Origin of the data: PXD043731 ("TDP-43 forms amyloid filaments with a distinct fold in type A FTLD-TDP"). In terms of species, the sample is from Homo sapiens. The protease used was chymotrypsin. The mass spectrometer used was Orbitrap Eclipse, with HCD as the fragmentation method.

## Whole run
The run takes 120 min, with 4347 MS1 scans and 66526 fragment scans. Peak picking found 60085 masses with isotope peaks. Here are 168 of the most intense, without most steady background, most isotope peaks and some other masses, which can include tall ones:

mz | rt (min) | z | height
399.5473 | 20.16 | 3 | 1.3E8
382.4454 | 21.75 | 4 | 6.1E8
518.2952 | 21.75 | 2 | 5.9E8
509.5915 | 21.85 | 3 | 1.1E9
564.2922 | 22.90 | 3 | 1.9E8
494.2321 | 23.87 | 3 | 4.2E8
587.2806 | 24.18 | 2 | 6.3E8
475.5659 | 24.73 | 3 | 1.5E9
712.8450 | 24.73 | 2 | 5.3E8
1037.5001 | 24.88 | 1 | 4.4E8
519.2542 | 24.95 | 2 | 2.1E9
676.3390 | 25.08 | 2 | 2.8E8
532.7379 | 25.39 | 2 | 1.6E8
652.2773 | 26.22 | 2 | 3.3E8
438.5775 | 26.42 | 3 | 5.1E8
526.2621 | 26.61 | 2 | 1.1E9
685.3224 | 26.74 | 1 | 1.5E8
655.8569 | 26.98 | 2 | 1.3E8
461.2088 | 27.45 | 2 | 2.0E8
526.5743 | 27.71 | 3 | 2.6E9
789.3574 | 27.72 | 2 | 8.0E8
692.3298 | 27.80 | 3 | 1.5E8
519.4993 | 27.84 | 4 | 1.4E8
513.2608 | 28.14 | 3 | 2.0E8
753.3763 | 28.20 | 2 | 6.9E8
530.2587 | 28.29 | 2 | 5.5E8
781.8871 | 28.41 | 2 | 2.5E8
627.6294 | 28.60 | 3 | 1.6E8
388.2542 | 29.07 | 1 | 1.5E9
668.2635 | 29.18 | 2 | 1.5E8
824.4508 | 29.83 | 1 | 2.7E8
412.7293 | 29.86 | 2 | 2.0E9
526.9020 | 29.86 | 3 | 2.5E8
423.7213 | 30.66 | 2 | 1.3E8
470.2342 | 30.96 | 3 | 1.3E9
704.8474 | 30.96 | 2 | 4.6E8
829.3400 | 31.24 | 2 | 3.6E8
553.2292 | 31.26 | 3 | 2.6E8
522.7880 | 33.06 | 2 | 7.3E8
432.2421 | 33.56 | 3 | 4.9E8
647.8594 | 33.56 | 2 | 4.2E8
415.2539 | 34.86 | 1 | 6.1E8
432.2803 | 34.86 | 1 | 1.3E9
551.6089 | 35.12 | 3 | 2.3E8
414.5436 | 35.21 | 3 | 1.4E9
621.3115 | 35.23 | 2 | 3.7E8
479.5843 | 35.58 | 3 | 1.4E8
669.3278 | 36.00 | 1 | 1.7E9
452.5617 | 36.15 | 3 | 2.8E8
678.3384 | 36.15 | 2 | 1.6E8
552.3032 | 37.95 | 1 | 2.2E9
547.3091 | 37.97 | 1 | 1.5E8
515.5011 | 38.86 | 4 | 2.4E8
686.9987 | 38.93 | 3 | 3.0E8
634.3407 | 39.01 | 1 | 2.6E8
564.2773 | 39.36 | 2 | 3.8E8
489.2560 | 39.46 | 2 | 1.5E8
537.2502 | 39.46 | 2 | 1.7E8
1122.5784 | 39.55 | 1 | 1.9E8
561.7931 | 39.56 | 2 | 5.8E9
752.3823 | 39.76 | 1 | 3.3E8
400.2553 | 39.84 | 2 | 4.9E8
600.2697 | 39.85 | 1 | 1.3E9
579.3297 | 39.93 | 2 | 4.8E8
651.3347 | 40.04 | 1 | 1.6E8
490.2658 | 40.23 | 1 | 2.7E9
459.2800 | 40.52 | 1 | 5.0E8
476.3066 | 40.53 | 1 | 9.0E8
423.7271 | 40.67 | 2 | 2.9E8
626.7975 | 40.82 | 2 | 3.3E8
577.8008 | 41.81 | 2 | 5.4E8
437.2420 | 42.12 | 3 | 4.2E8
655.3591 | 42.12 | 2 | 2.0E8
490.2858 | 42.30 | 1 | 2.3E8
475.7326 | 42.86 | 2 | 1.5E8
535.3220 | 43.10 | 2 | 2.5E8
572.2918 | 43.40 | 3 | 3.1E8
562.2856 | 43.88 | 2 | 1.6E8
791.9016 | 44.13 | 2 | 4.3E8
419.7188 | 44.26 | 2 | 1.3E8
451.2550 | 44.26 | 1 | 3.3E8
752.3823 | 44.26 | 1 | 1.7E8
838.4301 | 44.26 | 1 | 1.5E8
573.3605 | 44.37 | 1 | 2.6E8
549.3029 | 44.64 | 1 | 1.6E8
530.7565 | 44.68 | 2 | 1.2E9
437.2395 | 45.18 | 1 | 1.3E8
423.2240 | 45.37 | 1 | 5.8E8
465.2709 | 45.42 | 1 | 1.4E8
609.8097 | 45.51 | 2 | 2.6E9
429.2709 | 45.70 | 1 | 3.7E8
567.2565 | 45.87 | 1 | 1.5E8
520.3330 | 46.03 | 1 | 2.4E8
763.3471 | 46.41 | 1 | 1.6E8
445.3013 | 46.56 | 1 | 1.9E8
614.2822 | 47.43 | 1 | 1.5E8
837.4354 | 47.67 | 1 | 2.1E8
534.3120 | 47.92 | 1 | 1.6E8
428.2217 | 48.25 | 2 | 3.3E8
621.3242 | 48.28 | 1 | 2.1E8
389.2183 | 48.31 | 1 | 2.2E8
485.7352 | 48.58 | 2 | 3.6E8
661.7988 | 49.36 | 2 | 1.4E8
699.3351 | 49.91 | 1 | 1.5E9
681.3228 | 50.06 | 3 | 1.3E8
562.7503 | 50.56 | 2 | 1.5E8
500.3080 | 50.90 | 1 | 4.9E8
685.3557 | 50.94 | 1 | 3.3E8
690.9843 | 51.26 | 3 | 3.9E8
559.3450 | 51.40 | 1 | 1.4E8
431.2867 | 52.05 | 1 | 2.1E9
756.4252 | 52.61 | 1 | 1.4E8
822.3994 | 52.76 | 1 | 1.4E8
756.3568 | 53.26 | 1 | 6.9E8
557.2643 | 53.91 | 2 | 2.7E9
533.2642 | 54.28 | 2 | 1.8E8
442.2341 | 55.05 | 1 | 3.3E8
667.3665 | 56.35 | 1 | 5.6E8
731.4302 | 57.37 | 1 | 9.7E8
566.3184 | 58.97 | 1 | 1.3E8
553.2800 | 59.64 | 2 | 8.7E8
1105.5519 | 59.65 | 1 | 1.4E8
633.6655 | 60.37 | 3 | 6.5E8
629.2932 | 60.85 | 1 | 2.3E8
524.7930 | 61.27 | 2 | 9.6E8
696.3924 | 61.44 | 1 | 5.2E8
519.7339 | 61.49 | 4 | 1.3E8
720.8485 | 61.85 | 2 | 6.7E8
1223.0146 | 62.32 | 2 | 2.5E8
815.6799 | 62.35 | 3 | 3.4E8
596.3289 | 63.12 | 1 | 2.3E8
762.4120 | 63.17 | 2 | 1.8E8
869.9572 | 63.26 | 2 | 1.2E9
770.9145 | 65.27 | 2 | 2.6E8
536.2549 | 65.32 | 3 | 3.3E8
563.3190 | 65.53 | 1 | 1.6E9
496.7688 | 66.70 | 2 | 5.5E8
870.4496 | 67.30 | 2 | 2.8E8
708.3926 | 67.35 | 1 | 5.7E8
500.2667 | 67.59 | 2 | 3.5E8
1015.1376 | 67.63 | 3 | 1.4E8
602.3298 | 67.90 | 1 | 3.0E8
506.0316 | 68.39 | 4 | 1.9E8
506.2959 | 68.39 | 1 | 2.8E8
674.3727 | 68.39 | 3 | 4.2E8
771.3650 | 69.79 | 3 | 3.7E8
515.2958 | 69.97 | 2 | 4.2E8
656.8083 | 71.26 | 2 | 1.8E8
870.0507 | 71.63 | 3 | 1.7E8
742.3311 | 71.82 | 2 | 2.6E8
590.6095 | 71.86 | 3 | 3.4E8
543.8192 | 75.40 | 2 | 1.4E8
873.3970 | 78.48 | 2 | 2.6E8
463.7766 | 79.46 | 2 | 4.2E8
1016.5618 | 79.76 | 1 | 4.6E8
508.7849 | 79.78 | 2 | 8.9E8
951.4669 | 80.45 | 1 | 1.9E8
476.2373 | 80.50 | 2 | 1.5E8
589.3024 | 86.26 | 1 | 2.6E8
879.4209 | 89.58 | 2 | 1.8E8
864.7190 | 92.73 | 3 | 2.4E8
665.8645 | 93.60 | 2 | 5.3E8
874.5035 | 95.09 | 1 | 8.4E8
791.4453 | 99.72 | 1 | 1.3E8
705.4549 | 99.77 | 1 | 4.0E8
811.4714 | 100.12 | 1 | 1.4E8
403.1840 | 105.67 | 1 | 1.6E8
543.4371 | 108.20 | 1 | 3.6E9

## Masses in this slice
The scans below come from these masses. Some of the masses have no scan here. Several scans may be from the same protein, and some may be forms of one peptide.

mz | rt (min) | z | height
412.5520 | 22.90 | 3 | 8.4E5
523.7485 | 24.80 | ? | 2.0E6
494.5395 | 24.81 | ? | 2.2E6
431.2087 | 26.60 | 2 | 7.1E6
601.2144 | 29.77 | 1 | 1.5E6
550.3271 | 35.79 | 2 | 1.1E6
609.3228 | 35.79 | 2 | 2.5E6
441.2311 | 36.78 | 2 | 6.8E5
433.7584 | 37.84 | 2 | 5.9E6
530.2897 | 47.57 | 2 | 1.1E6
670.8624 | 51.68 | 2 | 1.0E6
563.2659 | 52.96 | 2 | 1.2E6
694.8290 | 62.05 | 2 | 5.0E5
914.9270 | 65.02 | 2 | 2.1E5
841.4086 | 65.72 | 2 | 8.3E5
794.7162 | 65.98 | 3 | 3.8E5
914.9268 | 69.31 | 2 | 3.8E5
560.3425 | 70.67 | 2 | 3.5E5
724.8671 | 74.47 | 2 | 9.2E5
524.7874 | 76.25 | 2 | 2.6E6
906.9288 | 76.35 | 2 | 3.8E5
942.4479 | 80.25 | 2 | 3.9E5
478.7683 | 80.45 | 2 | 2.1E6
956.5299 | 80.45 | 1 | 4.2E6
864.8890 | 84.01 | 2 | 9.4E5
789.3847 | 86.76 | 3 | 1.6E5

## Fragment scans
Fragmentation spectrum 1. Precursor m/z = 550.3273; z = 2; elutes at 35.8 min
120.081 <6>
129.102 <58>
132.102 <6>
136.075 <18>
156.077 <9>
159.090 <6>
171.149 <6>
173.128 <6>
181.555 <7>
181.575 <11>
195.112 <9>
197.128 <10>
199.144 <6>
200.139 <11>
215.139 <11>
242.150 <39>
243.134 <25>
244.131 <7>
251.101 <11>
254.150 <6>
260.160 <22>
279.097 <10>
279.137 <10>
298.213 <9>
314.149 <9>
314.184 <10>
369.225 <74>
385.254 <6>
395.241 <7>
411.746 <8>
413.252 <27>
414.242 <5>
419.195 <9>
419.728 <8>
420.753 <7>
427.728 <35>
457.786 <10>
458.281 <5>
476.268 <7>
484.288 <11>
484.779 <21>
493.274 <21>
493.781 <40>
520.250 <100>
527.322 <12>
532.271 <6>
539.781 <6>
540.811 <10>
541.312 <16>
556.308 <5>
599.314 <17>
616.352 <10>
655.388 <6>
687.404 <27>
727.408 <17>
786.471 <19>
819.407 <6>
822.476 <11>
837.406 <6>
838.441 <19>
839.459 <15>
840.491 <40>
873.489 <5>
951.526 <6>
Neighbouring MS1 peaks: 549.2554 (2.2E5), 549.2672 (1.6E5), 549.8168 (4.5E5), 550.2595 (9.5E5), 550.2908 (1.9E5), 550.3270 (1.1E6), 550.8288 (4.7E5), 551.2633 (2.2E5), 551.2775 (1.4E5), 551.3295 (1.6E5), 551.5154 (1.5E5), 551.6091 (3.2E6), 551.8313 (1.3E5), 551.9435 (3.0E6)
Candidate: GGAKVADKIQL
Confidence: 0.99
Ion assignments:
* 132.102 = y1
* 242.150 = y2-H2O
* 243.134 = y2-NH3
* 260.160 = y2
* 314.184 = b4
* 385.254 = a5
* 395.241 = b5-H2O
* 411.746 = b9-H2O²⁺
* 413.252 = b5
* 420.753 = b9²⁺
* 457.786 = y8²⁺
* 476.268 = b10-NH3²⁺
* 484.288 = b6
* 484.779 = b10²⁺
* 599.314 = b7
* 687.404 = y6
* 727.408 = b8
* 786.471 = y7
* 822.476 = b9-H2O
* 840.491 = b9
* 951.526 = b10-NH3

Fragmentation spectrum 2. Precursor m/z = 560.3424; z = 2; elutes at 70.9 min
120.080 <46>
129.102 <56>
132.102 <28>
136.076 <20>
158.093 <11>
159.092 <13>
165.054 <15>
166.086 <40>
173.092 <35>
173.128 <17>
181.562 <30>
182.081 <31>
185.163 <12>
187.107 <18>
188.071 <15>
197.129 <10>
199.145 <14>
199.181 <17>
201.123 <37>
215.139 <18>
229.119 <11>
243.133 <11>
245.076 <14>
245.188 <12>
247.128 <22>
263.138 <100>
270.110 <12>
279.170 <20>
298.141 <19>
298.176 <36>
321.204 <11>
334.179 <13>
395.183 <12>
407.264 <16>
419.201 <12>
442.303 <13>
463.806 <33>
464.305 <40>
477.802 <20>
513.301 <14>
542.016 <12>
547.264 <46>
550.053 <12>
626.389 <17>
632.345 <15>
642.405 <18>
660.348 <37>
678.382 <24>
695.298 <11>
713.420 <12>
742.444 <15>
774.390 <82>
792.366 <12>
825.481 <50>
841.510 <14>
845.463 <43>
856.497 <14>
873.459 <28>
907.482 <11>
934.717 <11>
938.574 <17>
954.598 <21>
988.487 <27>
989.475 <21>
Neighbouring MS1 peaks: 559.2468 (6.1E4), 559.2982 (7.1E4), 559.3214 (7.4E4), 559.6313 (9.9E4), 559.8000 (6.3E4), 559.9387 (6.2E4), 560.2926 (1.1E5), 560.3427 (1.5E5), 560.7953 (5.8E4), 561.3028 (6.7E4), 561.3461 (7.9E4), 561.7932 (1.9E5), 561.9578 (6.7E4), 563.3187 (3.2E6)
Candidate: KSLLGKDVLF
Confidence: 0.65
Ion assignments:
* 120.080 = immonium F
* 166.086 = y1
* 279.170 = y2
* 442.303 = b4
* 477.802 = b9²⁺
* 678.382 = y6
* 742.444 = b7
* 841.510 = b8
* 954.598 = b9

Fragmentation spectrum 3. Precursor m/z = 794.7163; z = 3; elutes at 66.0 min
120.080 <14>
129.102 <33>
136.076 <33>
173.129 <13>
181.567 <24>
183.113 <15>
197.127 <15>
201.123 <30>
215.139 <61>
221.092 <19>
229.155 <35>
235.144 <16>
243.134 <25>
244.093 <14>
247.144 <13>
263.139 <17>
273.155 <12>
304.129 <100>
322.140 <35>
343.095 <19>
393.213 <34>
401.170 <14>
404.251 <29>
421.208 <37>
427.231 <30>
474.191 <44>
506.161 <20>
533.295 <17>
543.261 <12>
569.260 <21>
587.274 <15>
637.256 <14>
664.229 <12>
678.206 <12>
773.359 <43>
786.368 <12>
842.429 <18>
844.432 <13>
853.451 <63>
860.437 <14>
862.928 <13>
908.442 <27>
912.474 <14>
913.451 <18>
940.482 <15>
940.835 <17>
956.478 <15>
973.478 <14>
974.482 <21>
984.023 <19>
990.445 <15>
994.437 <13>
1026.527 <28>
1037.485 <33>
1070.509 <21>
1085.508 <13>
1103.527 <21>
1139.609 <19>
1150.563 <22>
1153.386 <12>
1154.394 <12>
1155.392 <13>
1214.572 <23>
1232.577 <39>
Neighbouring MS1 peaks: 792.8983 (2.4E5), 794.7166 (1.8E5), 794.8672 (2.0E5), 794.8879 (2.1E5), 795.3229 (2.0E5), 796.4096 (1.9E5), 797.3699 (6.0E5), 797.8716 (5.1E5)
Candidate: EITGRTTTNEELEDM(ox)LESGKL
Confidence: 0.90
Ion assignments:
* 215.139 = a2
* 243.134 = b2
* 273.155 = internal-SGK
* 404.251 = y4
* 533.295 = y5
* 543.261 = b10-H2O²⁺
* 786.368 = b14-H2O²⁺
* 908.442 = y8
* 956.478 = b9-H2O
* 973.478 = y9-CH4SO
* 1037.485 = y9
* 1070.509 = y19²⁺
* 1103.527 = b10
* 1150.563 = y10
* 1214.572 = b11-H2O
* 1232.577 = b11

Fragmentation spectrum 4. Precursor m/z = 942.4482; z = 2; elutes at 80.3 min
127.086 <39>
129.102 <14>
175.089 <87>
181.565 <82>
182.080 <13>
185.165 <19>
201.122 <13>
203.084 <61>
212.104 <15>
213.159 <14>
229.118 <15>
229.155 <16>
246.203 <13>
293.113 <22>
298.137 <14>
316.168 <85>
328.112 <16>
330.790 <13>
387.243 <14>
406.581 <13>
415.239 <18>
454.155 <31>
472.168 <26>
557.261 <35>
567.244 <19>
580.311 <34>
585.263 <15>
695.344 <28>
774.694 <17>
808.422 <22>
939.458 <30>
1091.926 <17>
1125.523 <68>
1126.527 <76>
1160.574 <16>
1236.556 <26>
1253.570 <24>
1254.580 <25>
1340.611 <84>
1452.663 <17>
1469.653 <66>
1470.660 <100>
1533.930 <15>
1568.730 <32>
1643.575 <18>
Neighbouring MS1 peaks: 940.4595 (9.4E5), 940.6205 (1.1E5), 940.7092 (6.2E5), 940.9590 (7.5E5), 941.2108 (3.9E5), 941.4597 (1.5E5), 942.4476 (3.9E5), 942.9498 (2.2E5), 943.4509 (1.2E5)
Candidate: AMLVESQGEMIDRIEY
Confidence: 0.99
Ion assignments:
* 175.089 = a2
* 182.080 = y1
* 185.165 = internal-LV-CO
* 201.122 = internal-VE-CO
* 203.084 = b2
* 213.159 = internal-LV
* 229.118 = internal-VE
* 293.113 = y2-H2O
* 316.168 = b3
* 387.243 = a4
* 415.239 = b4
* 580.311 = y4
* 695.344 = y5
* 808.422 = y6
* 939.458 = y7
* 1125.523 = y9
* 1126.527 = y9 M+1
* 1236.556 = y10-NH3
* 1253.570 = y10
* 1254.580 = y10 M+1
* 1340.611 = y11
* 1469.653 = y12
* 1470.660 = y12 M+1
* 1568.730 = y13

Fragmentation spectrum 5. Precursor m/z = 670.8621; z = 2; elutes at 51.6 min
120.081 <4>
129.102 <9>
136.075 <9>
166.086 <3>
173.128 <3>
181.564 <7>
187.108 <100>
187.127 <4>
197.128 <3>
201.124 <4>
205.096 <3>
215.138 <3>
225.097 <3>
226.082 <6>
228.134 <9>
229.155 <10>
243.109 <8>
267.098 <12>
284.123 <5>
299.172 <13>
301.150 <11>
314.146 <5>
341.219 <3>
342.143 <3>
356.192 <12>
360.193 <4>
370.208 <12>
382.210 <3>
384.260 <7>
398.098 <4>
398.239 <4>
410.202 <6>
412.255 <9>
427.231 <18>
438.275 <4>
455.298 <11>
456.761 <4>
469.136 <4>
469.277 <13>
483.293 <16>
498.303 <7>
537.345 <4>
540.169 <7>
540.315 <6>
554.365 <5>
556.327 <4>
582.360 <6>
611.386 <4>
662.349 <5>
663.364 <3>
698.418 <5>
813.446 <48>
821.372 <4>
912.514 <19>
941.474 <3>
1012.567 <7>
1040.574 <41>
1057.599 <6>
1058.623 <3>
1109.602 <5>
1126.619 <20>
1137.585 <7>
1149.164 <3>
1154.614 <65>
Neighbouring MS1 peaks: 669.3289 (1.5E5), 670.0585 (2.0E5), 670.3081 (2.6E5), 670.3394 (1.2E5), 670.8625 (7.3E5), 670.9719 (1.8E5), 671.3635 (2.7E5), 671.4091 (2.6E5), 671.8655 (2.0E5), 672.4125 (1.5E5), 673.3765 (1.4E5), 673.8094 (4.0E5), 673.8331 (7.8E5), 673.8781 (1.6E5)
Candidate: LRVELSDVQNPA
Confidence: 0.99
Ion assignments:
* 173.128 = internal-LS-CO
* 187.108 = y2
* 201.124 = internal-LS
* 228.134 = internal-VQ
* 243.109 = internal-QN
* 284.123 = y3-NH3
* 301.150 = y3
* 456.761 = b8²⁺
* 498.303 = b4
* 611.386 = b5
* 662.349 = prec-NH3²⁺
* 698.418 = b6
* 813.446 = b7
* 912.514 = b8
* 1040.574 = b9
* 1126.619 = a10
* 1137.585 = b10-NH3
* 1154.614 = b10

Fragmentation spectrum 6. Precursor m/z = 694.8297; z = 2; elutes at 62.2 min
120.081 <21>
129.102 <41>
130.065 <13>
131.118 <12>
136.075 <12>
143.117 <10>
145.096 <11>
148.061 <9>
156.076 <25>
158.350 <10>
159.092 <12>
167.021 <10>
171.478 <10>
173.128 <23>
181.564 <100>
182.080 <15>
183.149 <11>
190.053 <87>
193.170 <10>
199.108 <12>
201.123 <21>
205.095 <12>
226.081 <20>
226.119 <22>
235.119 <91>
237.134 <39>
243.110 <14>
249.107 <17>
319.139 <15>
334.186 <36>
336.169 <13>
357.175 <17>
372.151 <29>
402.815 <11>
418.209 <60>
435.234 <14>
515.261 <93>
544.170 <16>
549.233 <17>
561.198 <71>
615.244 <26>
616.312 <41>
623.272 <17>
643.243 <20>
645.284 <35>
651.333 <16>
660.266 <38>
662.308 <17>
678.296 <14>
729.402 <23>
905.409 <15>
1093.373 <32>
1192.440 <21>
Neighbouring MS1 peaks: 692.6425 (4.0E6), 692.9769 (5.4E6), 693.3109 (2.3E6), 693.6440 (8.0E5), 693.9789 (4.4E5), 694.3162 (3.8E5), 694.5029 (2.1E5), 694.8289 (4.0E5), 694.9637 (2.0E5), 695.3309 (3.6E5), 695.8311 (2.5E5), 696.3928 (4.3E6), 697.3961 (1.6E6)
Candidate: (ac)-M(ox)ENQVLTPHVY
Confidence: 0.99
Ion assignments:
* 136.075 = immonium Y
* 182.080 = y1
* 190.053 = b1
* 334.186 = internal-PHV
* 336.169 = internal-TPH
* 372.151 = internal-ENQ
* 418.209 = y3
* 435.234 = internal-TPHV
* 515.261 = y4
* 544.170 = b4-NH3
* 561.198 = b4
* 616.312 = y5
* 643.243 = b5-NH3
* 660.266 = b5

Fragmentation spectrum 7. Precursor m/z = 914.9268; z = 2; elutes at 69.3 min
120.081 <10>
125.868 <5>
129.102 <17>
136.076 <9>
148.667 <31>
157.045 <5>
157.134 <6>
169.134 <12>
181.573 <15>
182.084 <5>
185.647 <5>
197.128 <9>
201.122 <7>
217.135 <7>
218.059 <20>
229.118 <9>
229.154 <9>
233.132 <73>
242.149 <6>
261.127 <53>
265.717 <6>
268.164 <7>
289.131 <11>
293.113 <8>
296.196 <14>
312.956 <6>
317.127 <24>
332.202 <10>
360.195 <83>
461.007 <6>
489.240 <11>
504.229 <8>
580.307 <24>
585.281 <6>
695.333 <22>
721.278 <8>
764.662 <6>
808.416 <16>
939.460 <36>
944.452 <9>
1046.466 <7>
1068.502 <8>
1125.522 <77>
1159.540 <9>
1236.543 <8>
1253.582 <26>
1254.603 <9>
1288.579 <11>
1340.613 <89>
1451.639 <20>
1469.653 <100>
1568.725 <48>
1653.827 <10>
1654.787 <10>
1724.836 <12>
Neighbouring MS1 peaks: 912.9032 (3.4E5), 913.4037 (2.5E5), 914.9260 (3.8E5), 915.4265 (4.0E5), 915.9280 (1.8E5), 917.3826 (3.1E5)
Compared with scan 4, this peptide measures about 55.04 Da lighter. Shared peaks include scan 4's y5, y6, y7, y9, y10, y11, y12 and y13. Shifted by that mass: scan 4's b3 to 261.127 (b2 here), b4 to 360.195 (b3 here).
Candidate: M(ox)LVESQGEMIDRIEY
Confidence: 0.99
Ion assignments:
* 136.076 = immonium Y
* 197.128 = b2-CH4SO
* 201.122 = internal-VE-CO
* 229.118 = internal-VE
* 233.132 = a2
* 261.127 = b2
* 293.113 = y2-H2O
* 296.196 = b3-CH4SO
* 332.202 = a3
* 360.195 = b3
* 489.240 = b4
* 580.307 = y4
* 695.333 = y5
* 808.416 = y6
* 939.460 = y7
* 1068.502 = y8
* 1125.522 = y9
* 1253.582 = y10
* 1340.613 = y11
* 1451.639 = y12-H2O
* 1469.653 = y12
* 1568.725 = y13

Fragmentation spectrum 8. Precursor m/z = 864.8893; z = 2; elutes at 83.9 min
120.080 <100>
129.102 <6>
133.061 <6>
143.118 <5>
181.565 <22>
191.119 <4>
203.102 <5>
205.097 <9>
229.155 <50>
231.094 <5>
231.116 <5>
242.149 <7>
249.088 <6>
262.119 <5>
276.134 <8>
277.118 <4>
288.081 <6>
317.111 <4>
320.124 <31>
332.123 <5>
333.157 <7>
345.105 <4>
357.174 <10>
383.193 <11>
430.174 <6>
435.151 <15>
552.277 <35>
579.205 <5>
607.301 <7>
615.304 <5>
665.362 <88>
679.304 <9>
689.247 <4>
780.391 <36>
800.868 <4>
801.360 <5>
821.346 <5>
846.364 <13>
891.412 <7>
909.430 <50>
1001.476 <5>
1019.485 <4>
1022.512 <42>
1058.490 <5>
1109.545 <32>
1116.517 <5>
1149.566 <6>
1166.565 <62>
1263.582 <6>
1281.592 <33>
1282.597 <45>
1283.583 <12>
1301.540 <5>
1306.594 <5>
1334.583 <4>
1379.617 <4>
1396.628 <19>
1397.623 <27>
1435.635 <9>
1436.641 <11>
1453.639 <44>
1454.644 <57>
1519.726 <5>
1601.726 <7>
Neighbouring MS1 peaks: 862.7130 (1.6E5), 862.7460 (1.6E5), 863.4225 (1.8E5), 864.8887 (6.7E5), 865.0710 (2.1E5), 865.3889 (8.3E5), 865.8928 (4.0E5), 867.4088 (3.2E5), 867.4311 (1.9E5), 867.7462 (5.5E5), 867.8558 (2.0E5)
Candidate: GAFGDDGSLEDIRTEF
Confidence: 0.99
Ion assignments:
* 120.080 = immonium F
* 205.097 = internal-FG
* 276.134 = b3
* 277.118 = y2-H2O
* 288.081 = internal-GDD
* 320.124 = internal-FGD
* 333.157 = b4
* 345.105 = internal-GDDG
* 430.174 = b5-H2O
* 435.151 = internal-FGDD
* 552.277 = y4
* 665.362 = y5
* 689.247 = b8-H2O
* 780.391 = y6
* 800.868 = y14²⁺
* 891.412 = y7-H2O
* 909.430 = y7
* 1022.512 = y8
* 1109.545 = y9
* 1166.565 = y10
* 1263.582 = y11-H2O
* 1281.592 = y11
* 1282.597 = y11 M+1
* 1396.628 = y12
* 1397.623 = y12 M+1
* 1435.635 = y13-H2O
* 1436.641 = y13-H2O M+1
* 1453.639 = y13
* 1454.644 = y13 M+1

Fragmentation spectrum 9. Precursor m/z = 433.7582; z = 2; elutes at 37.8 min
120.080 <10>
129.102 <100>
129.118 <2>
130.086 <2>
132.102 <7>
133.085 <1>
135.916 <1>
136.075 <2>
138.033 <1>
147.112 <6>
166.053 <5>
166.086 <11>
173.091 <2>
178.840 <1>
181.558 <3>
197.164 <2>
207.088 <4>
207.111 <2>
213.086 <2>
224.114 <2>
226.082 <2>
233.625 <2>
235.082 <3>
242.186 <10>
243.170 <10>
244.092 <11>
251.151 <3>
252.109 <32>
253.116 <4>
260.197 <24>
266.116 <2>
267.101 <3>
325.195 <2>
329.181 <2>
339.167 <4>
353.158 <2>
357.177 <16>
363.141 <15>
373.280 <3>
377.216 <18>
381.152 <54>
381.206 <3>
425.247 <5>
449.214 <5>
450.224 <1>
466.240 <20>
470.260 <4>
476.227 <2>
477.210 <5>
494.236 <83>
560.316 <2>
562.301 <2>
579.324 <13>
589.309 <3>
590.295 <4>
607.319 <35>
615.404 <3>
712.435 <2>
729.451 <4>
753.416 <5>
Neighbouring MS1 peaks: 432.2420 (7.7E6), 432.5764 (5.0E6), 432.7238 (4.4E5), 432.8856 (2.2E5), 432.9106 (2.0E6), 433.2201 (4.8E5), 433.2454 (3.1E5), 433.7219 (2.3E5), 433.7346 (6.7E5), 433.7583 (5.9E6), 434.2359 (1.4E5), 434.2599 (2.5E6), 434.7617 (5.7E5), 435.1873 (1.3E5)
Candidate: HNEIIKL
Confidence: 0.95
Also possible: HNLEIIK (prob. 0.05)
Ion assignments (best match):
* 132.102 = y1
* 224.114 = a2
* 226.082 = internal-NE-H2O
* 235.082 = b2-NH3
* 242.186 = y2-H2O
* 243.170 = y2-NH3
* 244.092 = internal-NE
* 252.109 = b2
* 260.197 = y2
* 339.167 = internal-NEI-H2O
* 353.158 = a3
* 357.177 = internal-NEI
* 363.141 = b3-H2O
* 373.280 = y3
* 381.152 = b3
* 425.247 = prec-NH3²⁺
* 466.240 = a4
* 470.260 = internal-NEII
* 476.227 = b4-H2O
* 477.210 = b4-NH3
* 494.236 = b4
* 579.324 = a5
* 589.309 = b5-H2O
* 590.295 = b5-NH3
* 607.319 = b5
* 615.404 = y5
* 729.451 = y6

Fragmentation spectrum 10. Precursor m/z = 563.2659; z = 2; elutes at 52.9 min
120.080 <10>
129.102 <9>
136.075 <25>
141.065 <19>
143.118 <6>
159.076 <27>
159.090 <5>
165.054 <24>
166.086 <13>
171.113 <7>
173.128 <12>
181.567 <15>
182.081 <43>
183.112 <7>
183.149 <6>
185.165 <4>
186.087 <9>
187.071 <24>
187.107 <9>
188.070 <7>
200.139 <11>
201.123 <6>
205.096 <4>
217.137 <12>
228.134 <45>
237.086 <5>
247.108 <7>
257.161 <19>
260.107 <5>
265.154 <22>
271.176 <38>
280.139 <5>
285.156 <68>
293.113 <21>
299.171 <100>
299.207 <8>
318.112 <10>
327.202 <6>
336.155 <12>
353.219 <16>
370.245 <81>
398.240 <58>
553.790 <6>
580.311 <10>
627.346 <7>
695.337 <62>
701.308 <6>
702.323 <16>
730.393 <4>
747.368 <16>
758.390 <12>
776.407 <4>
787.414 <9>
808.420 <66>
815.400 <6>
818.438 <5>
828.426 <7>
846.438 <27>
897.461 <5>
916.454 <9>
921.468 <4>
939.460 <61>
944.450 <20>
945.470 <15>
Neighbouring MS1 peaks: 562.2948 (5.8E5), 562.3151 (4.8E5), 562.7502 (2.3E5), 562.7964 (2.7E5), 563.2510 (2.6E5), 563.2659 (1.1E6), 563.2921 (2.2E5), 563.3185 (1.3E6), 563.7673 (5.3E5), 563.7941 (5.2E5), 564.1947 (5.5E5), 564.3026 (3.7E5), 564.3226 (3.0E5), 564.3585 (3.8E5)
Relative to scan 4, this peptide measures about 758.36 Da lighter. The peaks in common include that scan's y1, y4, y5, y6 and y7.
Candidate: GEMIDRIEY
Confidence: 0.99
Ion assignments:
* 136.075 = immonium Y
* 159.076 = a2
* 182.081 = y1
* 187.071 = b2
* 293.113 = y2-H2O
* 318.112 = b3
* 580.311 = y4
* 695.337 = y5
* 702.323 = b6
* 787.414 = a7
* 808.420 = y6
* 815.400 = b7
* 916.454 = a8
* 939.460 = y7
* 944.450 = b8

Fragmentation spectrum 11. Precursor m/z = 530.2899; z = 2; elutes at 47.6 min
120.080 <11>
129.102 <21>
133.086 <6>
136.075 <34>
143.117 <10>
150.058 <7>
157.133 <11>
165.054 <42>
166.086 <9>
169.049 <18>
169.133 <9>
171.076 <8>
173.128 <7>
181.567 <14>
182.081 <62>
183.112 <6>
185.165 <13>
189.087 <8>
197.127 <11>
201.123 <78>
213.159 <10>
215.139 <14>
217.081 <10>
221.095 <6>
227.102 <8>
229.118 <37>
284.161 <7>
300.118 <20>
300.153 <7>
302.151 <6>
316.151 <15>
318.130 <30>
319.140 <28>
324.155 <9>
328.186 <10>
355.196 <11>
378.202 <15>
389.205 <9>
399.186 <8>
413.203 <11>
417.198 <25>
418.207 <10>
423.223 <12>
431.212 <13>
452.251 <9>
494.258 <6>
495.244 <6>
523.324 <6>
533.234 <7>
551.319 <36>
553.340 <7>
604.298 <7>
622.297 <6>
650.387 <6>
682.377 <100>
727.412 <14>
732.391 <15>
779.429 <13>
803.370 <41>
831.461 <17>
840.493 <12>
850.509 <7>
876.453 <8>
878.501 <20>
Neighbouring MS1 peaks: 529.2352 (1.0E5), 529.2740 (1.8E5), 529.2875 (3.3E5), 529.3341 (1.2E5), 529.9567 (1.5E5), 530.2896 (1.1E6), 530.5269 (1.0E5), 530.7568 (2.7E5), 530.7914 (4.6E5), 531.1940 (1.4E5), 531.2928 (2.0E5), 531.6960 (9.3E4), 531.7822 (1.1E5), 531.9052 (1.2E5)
Candidate: DLVKPEPVY
Confidence: 0.99
Ion assignments:
* 136.075 = immonium Y
* 182.081 = y1
* 201.123 = a2
* 229.118 = b2
* 324.155 = internal-PEP
* 328.186 = b3
* 355.196 = internal-KPE
* 378.202 = y3
* 423.223 = internal-PEPV
* 452.251 = internal-KPEP
* 604.298 = y5
* 682.377 = b6
* 732.391 = y6
* 779.429 = b7
* 831.461 = y7
* 850.509 = a8
* 878.501 = b8

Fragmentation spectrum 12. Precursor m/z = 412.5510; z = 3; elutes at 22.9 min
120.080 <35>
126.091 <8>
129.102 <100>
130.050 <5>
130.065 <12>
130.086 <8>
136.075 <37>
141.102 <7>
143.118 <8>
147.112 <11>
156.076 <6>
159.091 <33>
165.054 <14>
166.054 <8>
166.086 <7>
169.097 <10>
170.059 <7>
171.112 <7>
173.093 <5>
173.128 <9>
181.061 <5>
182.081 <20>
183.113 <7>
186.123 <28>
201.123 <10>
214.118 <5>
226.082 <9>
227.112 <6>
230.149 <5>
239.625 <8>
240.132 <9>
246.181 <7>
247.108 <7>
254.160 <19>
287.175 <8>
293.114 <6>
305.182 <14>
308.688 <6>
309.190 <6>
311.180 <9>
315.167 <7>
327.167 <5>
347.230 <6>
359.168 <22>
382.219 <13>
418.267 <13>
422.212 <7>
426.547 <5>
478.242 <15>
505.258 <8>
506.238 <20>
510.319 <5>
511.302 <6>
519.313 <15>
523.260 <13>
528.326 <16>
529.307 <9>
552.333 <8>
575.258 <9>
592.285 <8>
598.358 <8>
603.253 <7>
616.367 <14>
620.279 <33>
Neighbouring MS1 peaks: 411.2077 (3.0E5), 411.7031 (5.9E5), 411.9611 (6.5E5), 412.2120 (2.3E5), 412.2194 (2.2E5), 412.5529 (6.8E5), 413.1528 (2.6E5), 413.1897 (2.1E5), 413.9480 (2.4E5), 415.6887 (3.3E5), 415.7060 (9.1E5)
Candidate: SRDFNPTATVK
Confidence: 0.99
Ion assignments:
* 120.080 = immonium F
* 129.102 = y1-H2O
* 130.086 = y1-NH3
* 147.112 = y1
* 201.123 = y4-NH3²⁺
* 227.112 = b2-NH3
* 246.181 = y2
* 308.688 = y6²⁺
* 347.230 = y3
* 359.168 = b3
* 418.267 = y4
* 478.242 = a4
* 506.238 = b4
* 519.313 = y5
* 592.285 = a5
* 598.358 = y6-H2O
* 603.253 = b5-NH3
* 616.367 = y6
* 620.279 = b5

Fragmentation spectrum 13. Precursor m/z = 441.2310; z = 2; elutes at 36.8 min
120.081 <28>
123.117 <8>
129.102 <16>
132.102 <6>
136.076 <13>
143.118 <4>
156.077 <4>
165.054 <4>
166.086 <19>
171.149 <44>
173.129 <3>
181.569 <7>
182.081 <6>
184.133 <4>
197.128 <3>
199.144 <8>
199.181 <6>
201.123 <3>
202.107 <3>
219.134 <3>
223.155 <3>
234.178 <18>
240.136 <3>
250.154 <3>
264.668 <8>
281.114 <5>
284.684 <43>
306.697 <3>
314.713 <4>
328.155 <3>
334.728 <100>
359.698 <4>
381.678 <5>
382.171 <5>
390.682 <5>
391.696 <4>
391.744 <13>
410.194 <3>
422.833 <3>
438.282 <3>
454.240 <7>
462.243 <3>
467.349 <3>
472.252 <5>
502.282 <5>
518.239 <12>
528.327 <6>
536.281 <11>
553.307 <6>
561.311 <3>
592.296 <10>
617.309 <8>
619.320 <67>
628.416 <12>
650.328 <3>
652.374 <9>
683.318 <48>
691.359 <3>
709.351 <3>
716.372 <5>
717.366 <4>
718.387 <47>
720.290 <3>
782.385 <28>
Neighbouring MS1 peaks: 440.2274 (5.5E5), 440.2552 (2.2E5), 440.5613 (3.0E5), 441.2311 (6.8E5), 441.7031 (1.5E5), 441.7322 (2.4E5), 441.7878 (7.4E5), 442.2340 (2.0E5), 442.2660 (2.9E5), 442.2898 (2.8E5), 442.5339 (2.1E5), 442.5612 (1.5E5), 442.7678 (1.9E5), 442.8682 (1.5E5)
Candidate: VVM(ox)RVDF
Confidence: 0.99
Ion assignments:
* 120.081 = immonium F
* 166.086 = y1
* 171.149 = a2
* 199.144 = b2
* 281.114 = y2
* 359.698 = y6-CH4SO²⁺
* 391.696 = y6²⁺
* 438.282 = b4-CH4SO
* 502.282 = b4
* 518.239 = internal-M(ox)RVD
* 536.281 = y4
* 619.320 = y5-CH4SO
* 652.374 = b6-CH4SO
* 683.318 = y5
* 716.372 = b6
* 718.387 = y6-CH4SO
* 782.385 = y6

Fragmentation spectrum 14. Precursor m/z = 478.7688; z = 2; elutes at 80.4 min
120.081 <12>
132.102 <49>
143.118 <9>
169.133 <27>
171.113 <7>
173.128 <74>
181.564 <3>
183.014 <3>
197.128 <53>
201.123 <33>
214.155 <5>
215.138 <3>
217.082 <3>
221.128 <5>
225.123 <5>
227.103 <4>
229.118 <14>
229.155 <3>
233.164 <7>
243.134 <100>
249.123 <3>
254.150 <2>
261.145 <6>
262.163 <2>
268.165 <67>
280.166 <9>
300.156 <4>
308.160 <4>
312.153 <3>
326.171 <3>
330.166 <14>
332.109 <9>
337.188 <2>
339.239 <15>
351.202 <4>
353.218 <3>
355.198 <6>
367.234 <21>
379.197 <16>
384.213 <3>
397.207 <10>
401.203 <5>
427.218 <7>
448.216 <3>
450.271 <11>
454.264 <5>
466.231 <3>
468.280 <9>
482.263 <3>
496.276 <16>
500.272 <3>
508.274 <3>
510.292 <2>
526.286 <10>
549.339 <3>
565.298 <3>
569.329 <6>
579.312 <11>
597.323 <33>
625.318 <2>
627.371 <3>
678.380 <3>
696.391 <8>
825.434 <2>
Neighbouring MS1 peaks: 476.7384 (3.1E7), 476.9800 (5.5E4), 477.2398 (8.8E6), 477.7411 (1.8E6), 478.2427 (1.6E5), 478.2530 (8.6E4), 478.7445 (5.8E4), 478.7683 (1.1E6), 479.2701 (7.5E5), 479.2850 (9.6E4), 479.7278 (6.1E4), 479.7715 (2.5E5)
Candidate: SLEPVAVEL
Confidence: 0.99
Ion assignments:
* 132.102 = y1
* 143.118 = internal-VA-CO
* 169.133 = internal-PV-CO
* 171.113 = internal-VA
* 173.128 = a2
* 197.128 = internal-PV
* 201.123 = b2
* 227.103 = internal-EP
* 229.118 = internal-VE
* 243.134 = y2-H2O
* 261.145 = y2
* 268.165 = internal-PVA
* 300.156 = internal-AVE
* 308.160 = internal-EPV-H2O
* 312.153 = b3-H2O
* 326.171 = internal-EPV
* 330.166 = b3
* 367.234 = internal-PVAV
* 397.207 = internal-EPVA
* 427.218 = b4
* 496.276 = internal-PVAVE
* 508.274 = b5-H2O
* 526.286 = b5
* 569.329 = a6
* 579.312 = b6-H2O
* 597.323 = b6
* 627.371 = y6
* 678.380 = b7-H2O
* 696.391 = b7
* 825.434 = b8

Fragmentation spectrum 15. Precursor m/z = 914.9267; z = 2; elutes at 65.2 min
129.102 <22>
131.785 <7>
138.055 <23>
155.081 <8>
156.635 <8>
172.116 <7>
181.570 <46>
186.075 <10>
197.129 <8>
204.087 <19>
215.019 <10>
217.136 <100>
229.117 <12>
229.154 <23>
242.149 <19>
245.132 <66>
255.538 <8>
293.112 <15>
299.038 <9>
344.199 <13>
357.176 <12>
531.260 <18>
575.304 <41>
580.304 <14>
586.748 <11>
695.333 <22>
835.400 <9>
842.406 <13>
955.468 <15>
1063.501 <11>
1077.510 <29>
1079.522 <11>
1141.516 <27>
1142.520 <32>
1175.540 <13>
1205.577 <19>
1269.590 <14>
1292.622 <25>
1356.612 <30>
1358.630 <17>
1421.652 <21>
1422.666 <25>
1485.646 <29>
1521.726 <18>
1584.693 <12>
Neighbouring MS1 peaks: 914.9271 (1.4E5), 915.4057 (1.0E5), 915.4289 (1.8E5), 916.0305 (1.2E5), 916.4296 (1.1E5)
Candidate: MLVESQGEM(ox)IDRIEY
Confidence: 0.99
Ion assignments:
* 217.136 = a2
* 245.132 = b2
* 293.112 = y2-H2O
* 344.199 = b3
* 580.304 = y4
* 695.333 = y5
* 955.468 = y7
* 1141.516 = y9
* 1142.520 = y9 M+1
* 1205.577 = y10-CH4SO
* 1269.590 = y10
* 1356.612 = y11
* 1421.652 = y12-CH4SO
* 1422.666 = y12-CH4SO M+1
* 1485.646 = y12
* 1584.693 = y13

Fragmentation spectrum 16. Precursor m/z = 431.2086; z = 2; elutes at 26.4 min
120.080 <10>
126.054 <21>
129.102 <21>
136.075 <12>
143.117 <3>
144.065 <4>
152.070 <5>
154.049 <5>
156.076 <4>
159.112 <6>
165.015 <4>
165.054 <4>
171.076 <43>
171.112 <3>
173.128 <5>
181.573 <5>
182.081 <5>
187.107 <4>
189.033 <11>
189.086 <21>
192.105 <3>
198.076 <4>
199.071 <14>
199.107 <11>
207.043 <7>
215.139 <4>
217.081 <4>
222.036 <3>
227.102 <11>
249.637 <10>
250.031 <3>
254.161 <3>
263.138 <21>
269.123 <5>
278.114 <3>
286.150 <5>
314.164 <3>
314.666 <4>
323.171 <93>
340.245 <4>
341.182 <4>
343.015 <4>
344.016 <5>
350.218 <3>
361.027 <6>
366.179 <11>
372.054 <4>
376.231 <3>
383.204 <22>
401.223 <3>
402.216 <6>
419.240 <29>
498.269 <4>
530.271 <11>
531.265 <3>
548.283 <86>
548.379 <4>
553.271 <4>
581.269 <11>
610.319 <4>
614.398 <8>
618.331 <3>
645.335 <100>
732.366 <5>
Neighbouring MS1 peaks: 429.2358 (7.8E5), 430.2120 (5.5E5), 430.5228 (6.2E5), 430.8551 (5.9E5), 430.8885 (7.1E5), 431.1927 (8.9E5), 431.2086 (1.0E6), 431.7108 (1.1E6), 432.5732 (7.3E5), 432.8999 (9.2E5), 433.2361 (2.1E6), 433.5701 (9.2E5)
Candidate: ESPERPF
Confidence: 0.99
Ion assignments:
* 120.080 = immonium F
* 189.086 = a2
* 199.071 = b2-H2O
* 199.107 = internal-PE-CO
* 217.081 = b2
* 227.102 = internal-PE
* 254.161 = internal-RP
* 263.138 = y2
* 286.150 = internal-ER
* 314.164 = y5-H2O²⁺
* 323.171 = y5²⁺
* 383.204 = internal-PER
* 402.216 = y3-NH3
* 419.240 = y3
* 530.271 = y4-H2O
* 548.283 = y4
* 581.269 = b5-H2O
* 645.335 = y5
* 732.366 = y6

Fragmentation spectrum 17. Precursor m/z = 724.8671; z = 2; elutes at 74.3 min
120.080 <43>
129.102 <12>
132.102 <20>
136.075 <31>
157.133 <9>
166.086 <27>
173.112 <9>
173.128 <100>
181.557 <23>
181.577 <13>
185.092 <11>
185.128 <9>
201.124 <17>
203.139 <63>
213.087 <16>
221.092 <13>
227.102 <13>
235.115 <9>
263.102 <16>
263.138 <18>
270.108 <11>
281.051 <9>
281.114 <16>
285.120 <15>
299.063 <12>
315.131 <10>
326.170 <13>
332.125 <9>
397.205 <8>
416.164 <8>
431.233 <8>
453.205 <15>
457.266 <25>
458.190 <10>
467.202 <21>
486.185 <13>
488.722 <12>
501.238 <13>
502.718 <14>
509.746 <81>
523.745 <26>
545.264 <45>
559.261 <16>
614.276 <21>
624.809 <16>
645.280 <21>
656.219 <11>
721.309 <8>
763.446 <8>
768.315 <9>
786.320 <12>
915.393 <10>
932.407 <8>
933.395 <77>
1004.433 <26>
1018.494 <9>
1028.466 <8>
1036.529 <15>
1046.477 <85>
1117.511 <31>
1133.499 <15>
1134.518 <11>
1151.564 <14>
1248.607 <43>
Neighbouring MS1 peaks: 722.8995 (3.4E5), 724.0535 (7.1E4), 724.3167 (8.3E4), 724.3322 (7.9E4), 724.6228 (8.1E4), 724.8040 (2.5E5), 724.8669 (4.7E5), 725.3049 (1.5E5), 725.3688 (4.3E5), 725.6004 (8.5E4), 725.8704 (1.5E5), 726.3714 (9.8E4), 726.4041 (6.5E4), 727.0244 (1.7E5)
Candidate: SIPDGSEKGDFIAL
Confidence: 0.98
Ion assignments:
* 120.080 = immonium F
* 132.102 = y1
* 173.128 = a2
* 185.128 = y2-H2O
* 201.124 = b2
* 203.139 = y2
* 270.108 = internal-PDG
* 326.170 = internal-IPD
* 486.185 = internal-PDGSE
* 614.276 = internal-PDGSEK
* 624.809 = y12²⁺
* 1036.529 = y10
* 1133.499 = b11
* 1134.518 = y11-NH3
* 1151.564 = y11
* 1248.607 = y12

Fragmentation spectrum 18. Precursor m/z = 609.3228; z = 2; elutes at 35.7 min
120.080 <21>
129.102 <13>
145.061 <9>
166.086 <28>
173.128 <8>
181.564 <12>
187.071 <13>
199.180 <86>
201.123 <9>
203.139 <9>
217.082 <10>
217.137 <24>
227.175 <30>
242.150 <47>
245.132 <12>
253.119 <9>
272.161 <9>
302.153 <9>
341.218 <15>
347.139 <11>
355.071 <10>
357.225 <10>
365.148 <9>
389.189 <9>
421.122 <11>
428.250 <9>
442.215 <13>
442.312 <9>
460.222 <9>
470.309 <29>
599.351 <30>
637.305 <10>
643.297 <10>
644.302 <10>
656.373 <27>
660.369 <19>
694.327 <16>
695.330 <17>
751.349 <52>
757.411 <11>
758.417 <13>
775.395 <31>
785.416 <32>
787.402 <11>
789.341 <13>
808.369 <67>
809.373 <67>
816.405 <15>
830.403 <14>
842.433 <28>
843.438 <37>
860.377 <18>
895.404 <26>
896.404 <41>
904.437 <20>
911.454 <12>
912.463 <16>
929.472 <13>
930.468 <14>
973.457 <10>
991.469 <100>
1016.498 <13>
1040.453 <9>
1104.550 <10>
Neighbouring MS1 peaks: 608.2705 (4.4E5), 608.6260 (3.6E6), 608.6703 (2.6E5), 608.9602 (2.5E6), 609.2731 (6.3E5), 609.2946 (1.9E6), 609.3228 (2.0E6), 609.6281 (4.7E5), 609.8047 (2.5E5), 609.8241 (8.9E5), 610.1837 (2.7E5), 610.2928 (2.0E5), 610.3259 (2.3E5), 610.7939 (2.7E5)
Candidate: LLSEDGSGKGAAL
Confidence: 0.99
Ion assignments:
* 199.180 = a2
* 203.139 = y2
* 227.175 = b2
* 660.369 = y8
* 775.395 = y9
* 904.437 = y10
* 973.457 = y11-H2O
* 991.469 = y11
* 1104.550 = y12

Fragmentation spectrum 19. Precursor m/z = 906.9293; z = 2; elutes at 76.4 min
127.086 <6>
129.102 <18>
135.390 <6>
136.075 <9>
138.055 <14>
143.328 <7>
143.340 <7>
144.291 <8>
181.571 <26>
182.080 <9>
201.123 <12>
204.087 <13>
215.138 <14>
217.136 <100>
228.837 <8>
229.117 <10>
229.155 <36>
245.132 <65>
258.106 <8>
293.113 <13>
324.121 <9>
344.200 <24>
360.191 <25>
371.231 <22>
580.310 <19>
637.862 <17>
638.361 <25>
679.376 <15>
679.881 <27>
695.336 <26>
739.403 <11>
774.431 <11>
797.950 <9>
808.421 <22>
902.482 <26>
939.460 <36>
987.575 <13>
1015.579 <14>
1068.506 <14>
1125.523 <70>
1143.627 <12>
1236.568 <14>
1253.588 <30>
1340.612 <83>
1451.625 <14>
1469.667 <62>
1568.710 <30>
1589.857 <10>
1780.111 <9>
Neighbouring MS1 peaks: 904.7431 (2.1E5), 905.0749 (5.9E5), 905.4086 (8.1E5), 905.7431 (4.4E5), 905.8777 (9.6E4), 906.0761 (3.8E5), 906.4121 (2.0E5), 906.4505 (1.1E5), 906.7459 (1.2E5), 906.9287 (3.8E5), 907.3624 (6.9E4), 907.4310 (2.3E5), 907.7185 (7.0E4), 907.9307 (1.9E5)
Relative to scan 15, this peptide measures about 15.99 Da lighter. The peaks in common include scan 15's b2, b3, y4 and y5. Shifted by that mass: scan 15's y7 to 939.460, y9 to 1125.523, y10 to 1253.588, y11 to 1340.612, y12 to 1469.667.
Candidate: MLVESQGEMIDRIEY
Confidence: 0.99
Ion assignments:
* 136.075 = immonium Y
* 182.080 = y1
* 201.123 = internal-VE-CO
* 217.136 = a2
* 229.117 = internal-VE
* 245.132 = b2
* 293.113 = y2-H2O
* 344.200 = b3
* 580.310 = y4
* 695.336 = y5
* 808.421 = y6
* 939.460 = y7
* 1068.506 = y8
* 1125.523 = y9
* 1236.568 = y10-NH3
* 1253.588 = y10
* 1340.612 = y11
* 1469.667 = y12
* 1568.710 = y13

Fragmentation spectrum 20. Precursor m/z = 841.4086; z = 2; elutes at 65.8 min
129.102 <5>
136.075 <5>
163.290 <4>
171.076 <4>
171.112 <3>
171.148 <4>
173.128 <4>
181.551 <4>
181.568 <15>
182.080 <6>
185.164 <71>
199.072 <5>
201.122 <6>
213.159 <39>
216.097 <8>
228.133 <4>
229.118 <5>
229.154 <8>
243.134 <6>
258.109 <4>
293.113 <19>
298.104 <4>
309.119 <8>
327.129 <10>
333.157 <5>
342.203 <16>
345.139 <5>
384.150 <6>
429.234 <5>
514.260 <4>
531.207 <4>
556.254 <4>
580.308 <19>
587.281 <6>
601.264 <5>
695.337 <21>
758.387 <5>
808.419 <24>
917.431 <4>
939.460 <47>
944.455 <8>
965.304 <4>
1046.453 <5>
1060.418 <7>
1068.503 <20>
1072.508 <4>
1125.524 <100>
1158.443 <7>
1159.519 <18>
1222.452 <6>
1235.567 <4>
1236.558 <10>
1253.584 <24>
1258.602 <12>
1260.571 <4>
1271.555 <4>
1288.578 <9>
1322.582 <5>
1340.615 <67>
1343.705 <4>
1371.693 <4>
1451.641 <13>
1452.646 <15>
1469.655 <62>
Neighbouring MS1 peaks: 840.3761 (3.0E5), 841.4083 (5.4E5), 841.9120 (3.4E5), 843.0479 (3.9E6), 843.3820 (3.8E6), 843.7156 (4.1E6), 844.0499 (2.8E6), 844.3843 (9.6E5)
Relative to scan 19, the neutral mass is about 131.04 Da lighter. Recurring here: that scan's y5, y6, y7, y8, y9, y10, y11 and y12. Moved by the same mass: that scan's b3 to 213.159 (b2 here).
Candidate: LVESQGEMIDRIEY
Confidence: 0.99
Ion assignments:
* 136.075 = immonium Y
* 182.080 = y1
* 185.164 = a2
* 201.122 = internal-VE-CO
* 213.159 = b2
* 216.097 = internal-SQ
* 229.118 = internal-VE
* 243.134 = internal-IE
* 293.113 = y2-H2O
* 327.129 = internal-ESQ-H2O
* 342.203 = b3
* 345.139 = internal-ESQ
* 429.234 = b4
* 514.260 = internal-DRIE
* 580.308 = y4
* 695.337 = y5
* 808.419 = y6
* 939.460 = y7
* 1068.503 = y8
* 1125.524 = y9
* 1235.567 = y10-H2O
* 1236.558 = y10-NH3
* 1253.584 = y10
* 1258.602 = b11
* 1340.615 = y11
* 1343.705 = a12
* 1371.693 = b12
* 1451.641 = y12-H2O
* 1452.646 = y12-H2O M+1
* 1469.655 = y12

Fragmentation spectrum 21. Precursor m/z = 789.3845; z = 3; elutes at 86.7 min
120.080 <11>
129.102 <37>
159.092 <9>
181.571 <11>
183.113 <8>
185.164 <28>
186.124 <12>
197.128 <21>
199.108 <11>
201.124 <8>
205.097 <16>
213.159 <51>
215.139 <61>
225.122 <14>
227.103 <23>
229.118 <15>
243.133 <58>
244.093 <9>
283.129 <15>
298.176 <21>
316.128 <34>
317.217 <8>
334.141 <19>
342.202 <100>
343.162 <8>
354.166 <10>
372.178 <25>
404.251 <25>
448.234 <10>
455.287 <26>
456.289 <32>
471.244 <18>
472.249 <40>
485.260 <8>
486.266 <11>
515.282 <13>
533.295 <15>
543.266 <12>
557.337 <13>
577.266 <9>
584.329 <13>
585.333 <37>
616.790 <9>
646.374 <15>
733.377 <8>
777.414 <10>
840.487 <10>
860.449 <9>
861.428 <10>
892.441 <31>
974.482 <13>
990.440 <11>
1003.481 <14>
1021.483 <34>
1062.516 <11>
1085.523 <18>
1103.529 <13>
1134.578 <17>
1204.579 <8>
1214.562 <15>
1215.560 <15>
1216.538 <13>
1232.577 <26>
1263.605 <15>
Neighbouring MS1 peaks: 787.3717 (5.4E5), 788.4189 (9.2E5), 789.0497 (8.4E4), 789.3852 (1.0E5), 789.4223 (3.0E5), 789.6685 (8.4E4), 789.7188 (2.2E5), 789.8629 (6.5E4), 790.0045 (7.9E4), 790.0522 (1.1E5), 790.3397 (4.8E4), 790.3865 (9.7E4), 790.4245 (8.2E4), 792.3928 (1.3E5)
Compared with scan 3, the neutral mass is about 16.00 Da lighter. Shared peaks include scan 3's b2, b10, b11, y4 and y5. Moved by the same mass, divided by the ion's charge: that scan's y8 to 892.441, y9 to 1021.483, y10 to 1134.578, y19²⁺ to 1062.516.
Candidate: EITGRTTTNEELEDMLESGKL
Confidence: 0.99
Ion assignments:
* 215.139 = a2
* 225.122 = b2-H2O
* 243.133 = b2
* 317.217 = y3
* 354.166 = internal-EEL-H2O
* 372.178 = internal-EEL
* 404.251 = y4
* 515.282 = y5-H2O
* 533.295 = y5
* 543.266 = b10-H2O²⁺
* 616.790 = b11²⁺
* 646.374 = y6
* 777.414 = y7
* 860.449 = b8
* 892.441 = y8
* 974.482 = b9
* 1003.481 = y9-H2O
* 1021.483 = y9
* 1062.516 = y19²⁺
* 1085.523 = b10-H2O
* 1103.529 = b10
* 1134.578 = y10
* 1204.579 = a11
* 1214.562 = b11-H2O
* 1215.560 = b11-NH3
* 1232.577 = b11
* 1263.605 = y11

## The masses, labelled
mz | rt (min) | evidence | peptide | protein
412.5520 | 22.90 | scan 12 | SRDFNPTATVK | HK1
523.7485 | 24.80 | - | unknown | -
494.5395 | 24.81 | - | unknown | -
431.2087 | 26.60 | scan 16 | ESPERPF | PGK1
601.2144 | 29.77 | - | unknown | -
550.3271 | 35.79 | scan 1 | GGAKVADKIQL | PGK1 (or a close relative)
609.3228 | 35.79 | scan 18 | LLSEDGSGKGAAL | HK1
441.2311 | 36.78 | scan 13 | VVM(ox)RVDF | PGK1
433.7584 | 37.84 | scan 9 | HNEIIKL | STX1B
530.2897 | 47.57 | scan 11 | DLVKPEPVY | HACD3
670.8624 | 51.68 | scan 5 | LRVELSDVQNPA | HACD3
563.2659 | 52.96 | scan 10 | GEMIDRIEY | STX1B (or a close relative)
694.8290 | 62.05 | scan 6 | (ac)-M(ox)ENQVLTPHVY | HACD3
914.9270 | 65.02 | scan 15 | MLVESQGEM(ox)IDRIEY | STX1B (or a close relative)
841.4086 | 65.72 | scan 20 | LVESQGEMIDRIEY | STX1B (or a close relative)
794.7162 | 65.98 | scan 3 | EITGRTTTNEELEDM(ox)LESGKL | STX1B
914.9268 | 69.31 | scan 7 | M(ox)LVESQGEMIDRIEY | STX1B (or a close relative)
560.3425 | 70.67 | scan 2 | KSLLGKDVLF (uncertain) | PGK1 (or a close relative), if the peptide is right
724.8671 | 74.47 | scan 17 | SIPDGSEKGDFIAL | HK1
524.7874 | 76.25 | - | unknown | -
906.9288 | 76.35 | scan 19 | MLVESQGEMIDRIEY | STX1B (or a close relative)
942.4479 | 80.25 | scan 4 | AMLVESQGEMIDRIEY | STX1B (or a close relative)
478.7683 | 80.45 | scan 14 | SLEPVAVEL | PGK1
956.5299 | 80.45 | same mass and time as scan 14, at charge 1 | SLEPVAVEL | PGK1
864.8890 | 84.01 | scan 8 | GAFGDDGSLEDIRTEF | HK1
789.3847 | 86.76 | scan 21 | EITGRTTTNEELEDMLESGKL | STX1B

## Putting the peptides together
- Scans 1, 13, 14 and 16: 4 peptides of Phosphoglycerate kinase 1 (PGK1, P00558). These scans cover residues 19-25, 77-85, 202-208 and 213-223 of its 417 residues. 1 of the peptides could also come from a close relative. Scan 2 may belong here too.
- Scans 3, 4, 7, 9, 10, 15, 19, 20 and 21: 6 peptides of Syntaxin-1B (STX1B, P61266). These scans cover residues 153-173, 198-204 and 219-234 of its 288 residues. 4 of the peptides could also come from a close relative.
- Scans 5, 6 and 11: 3 peptides of Very-long-chain (3R)-3-hydroxyacyl-CoA dehydratase 3 (HACD3, Q9P035). These scans cover residues 1-11, 21-32 and 63-71 of its 362 residues.
- Scans 8, 12, 17 and 18: 4 peptides of Hexokinase-1 (HK1, P19367). These scans cover residues 52-62, 70-83, 262-277 and 891-903 of its 917 residues.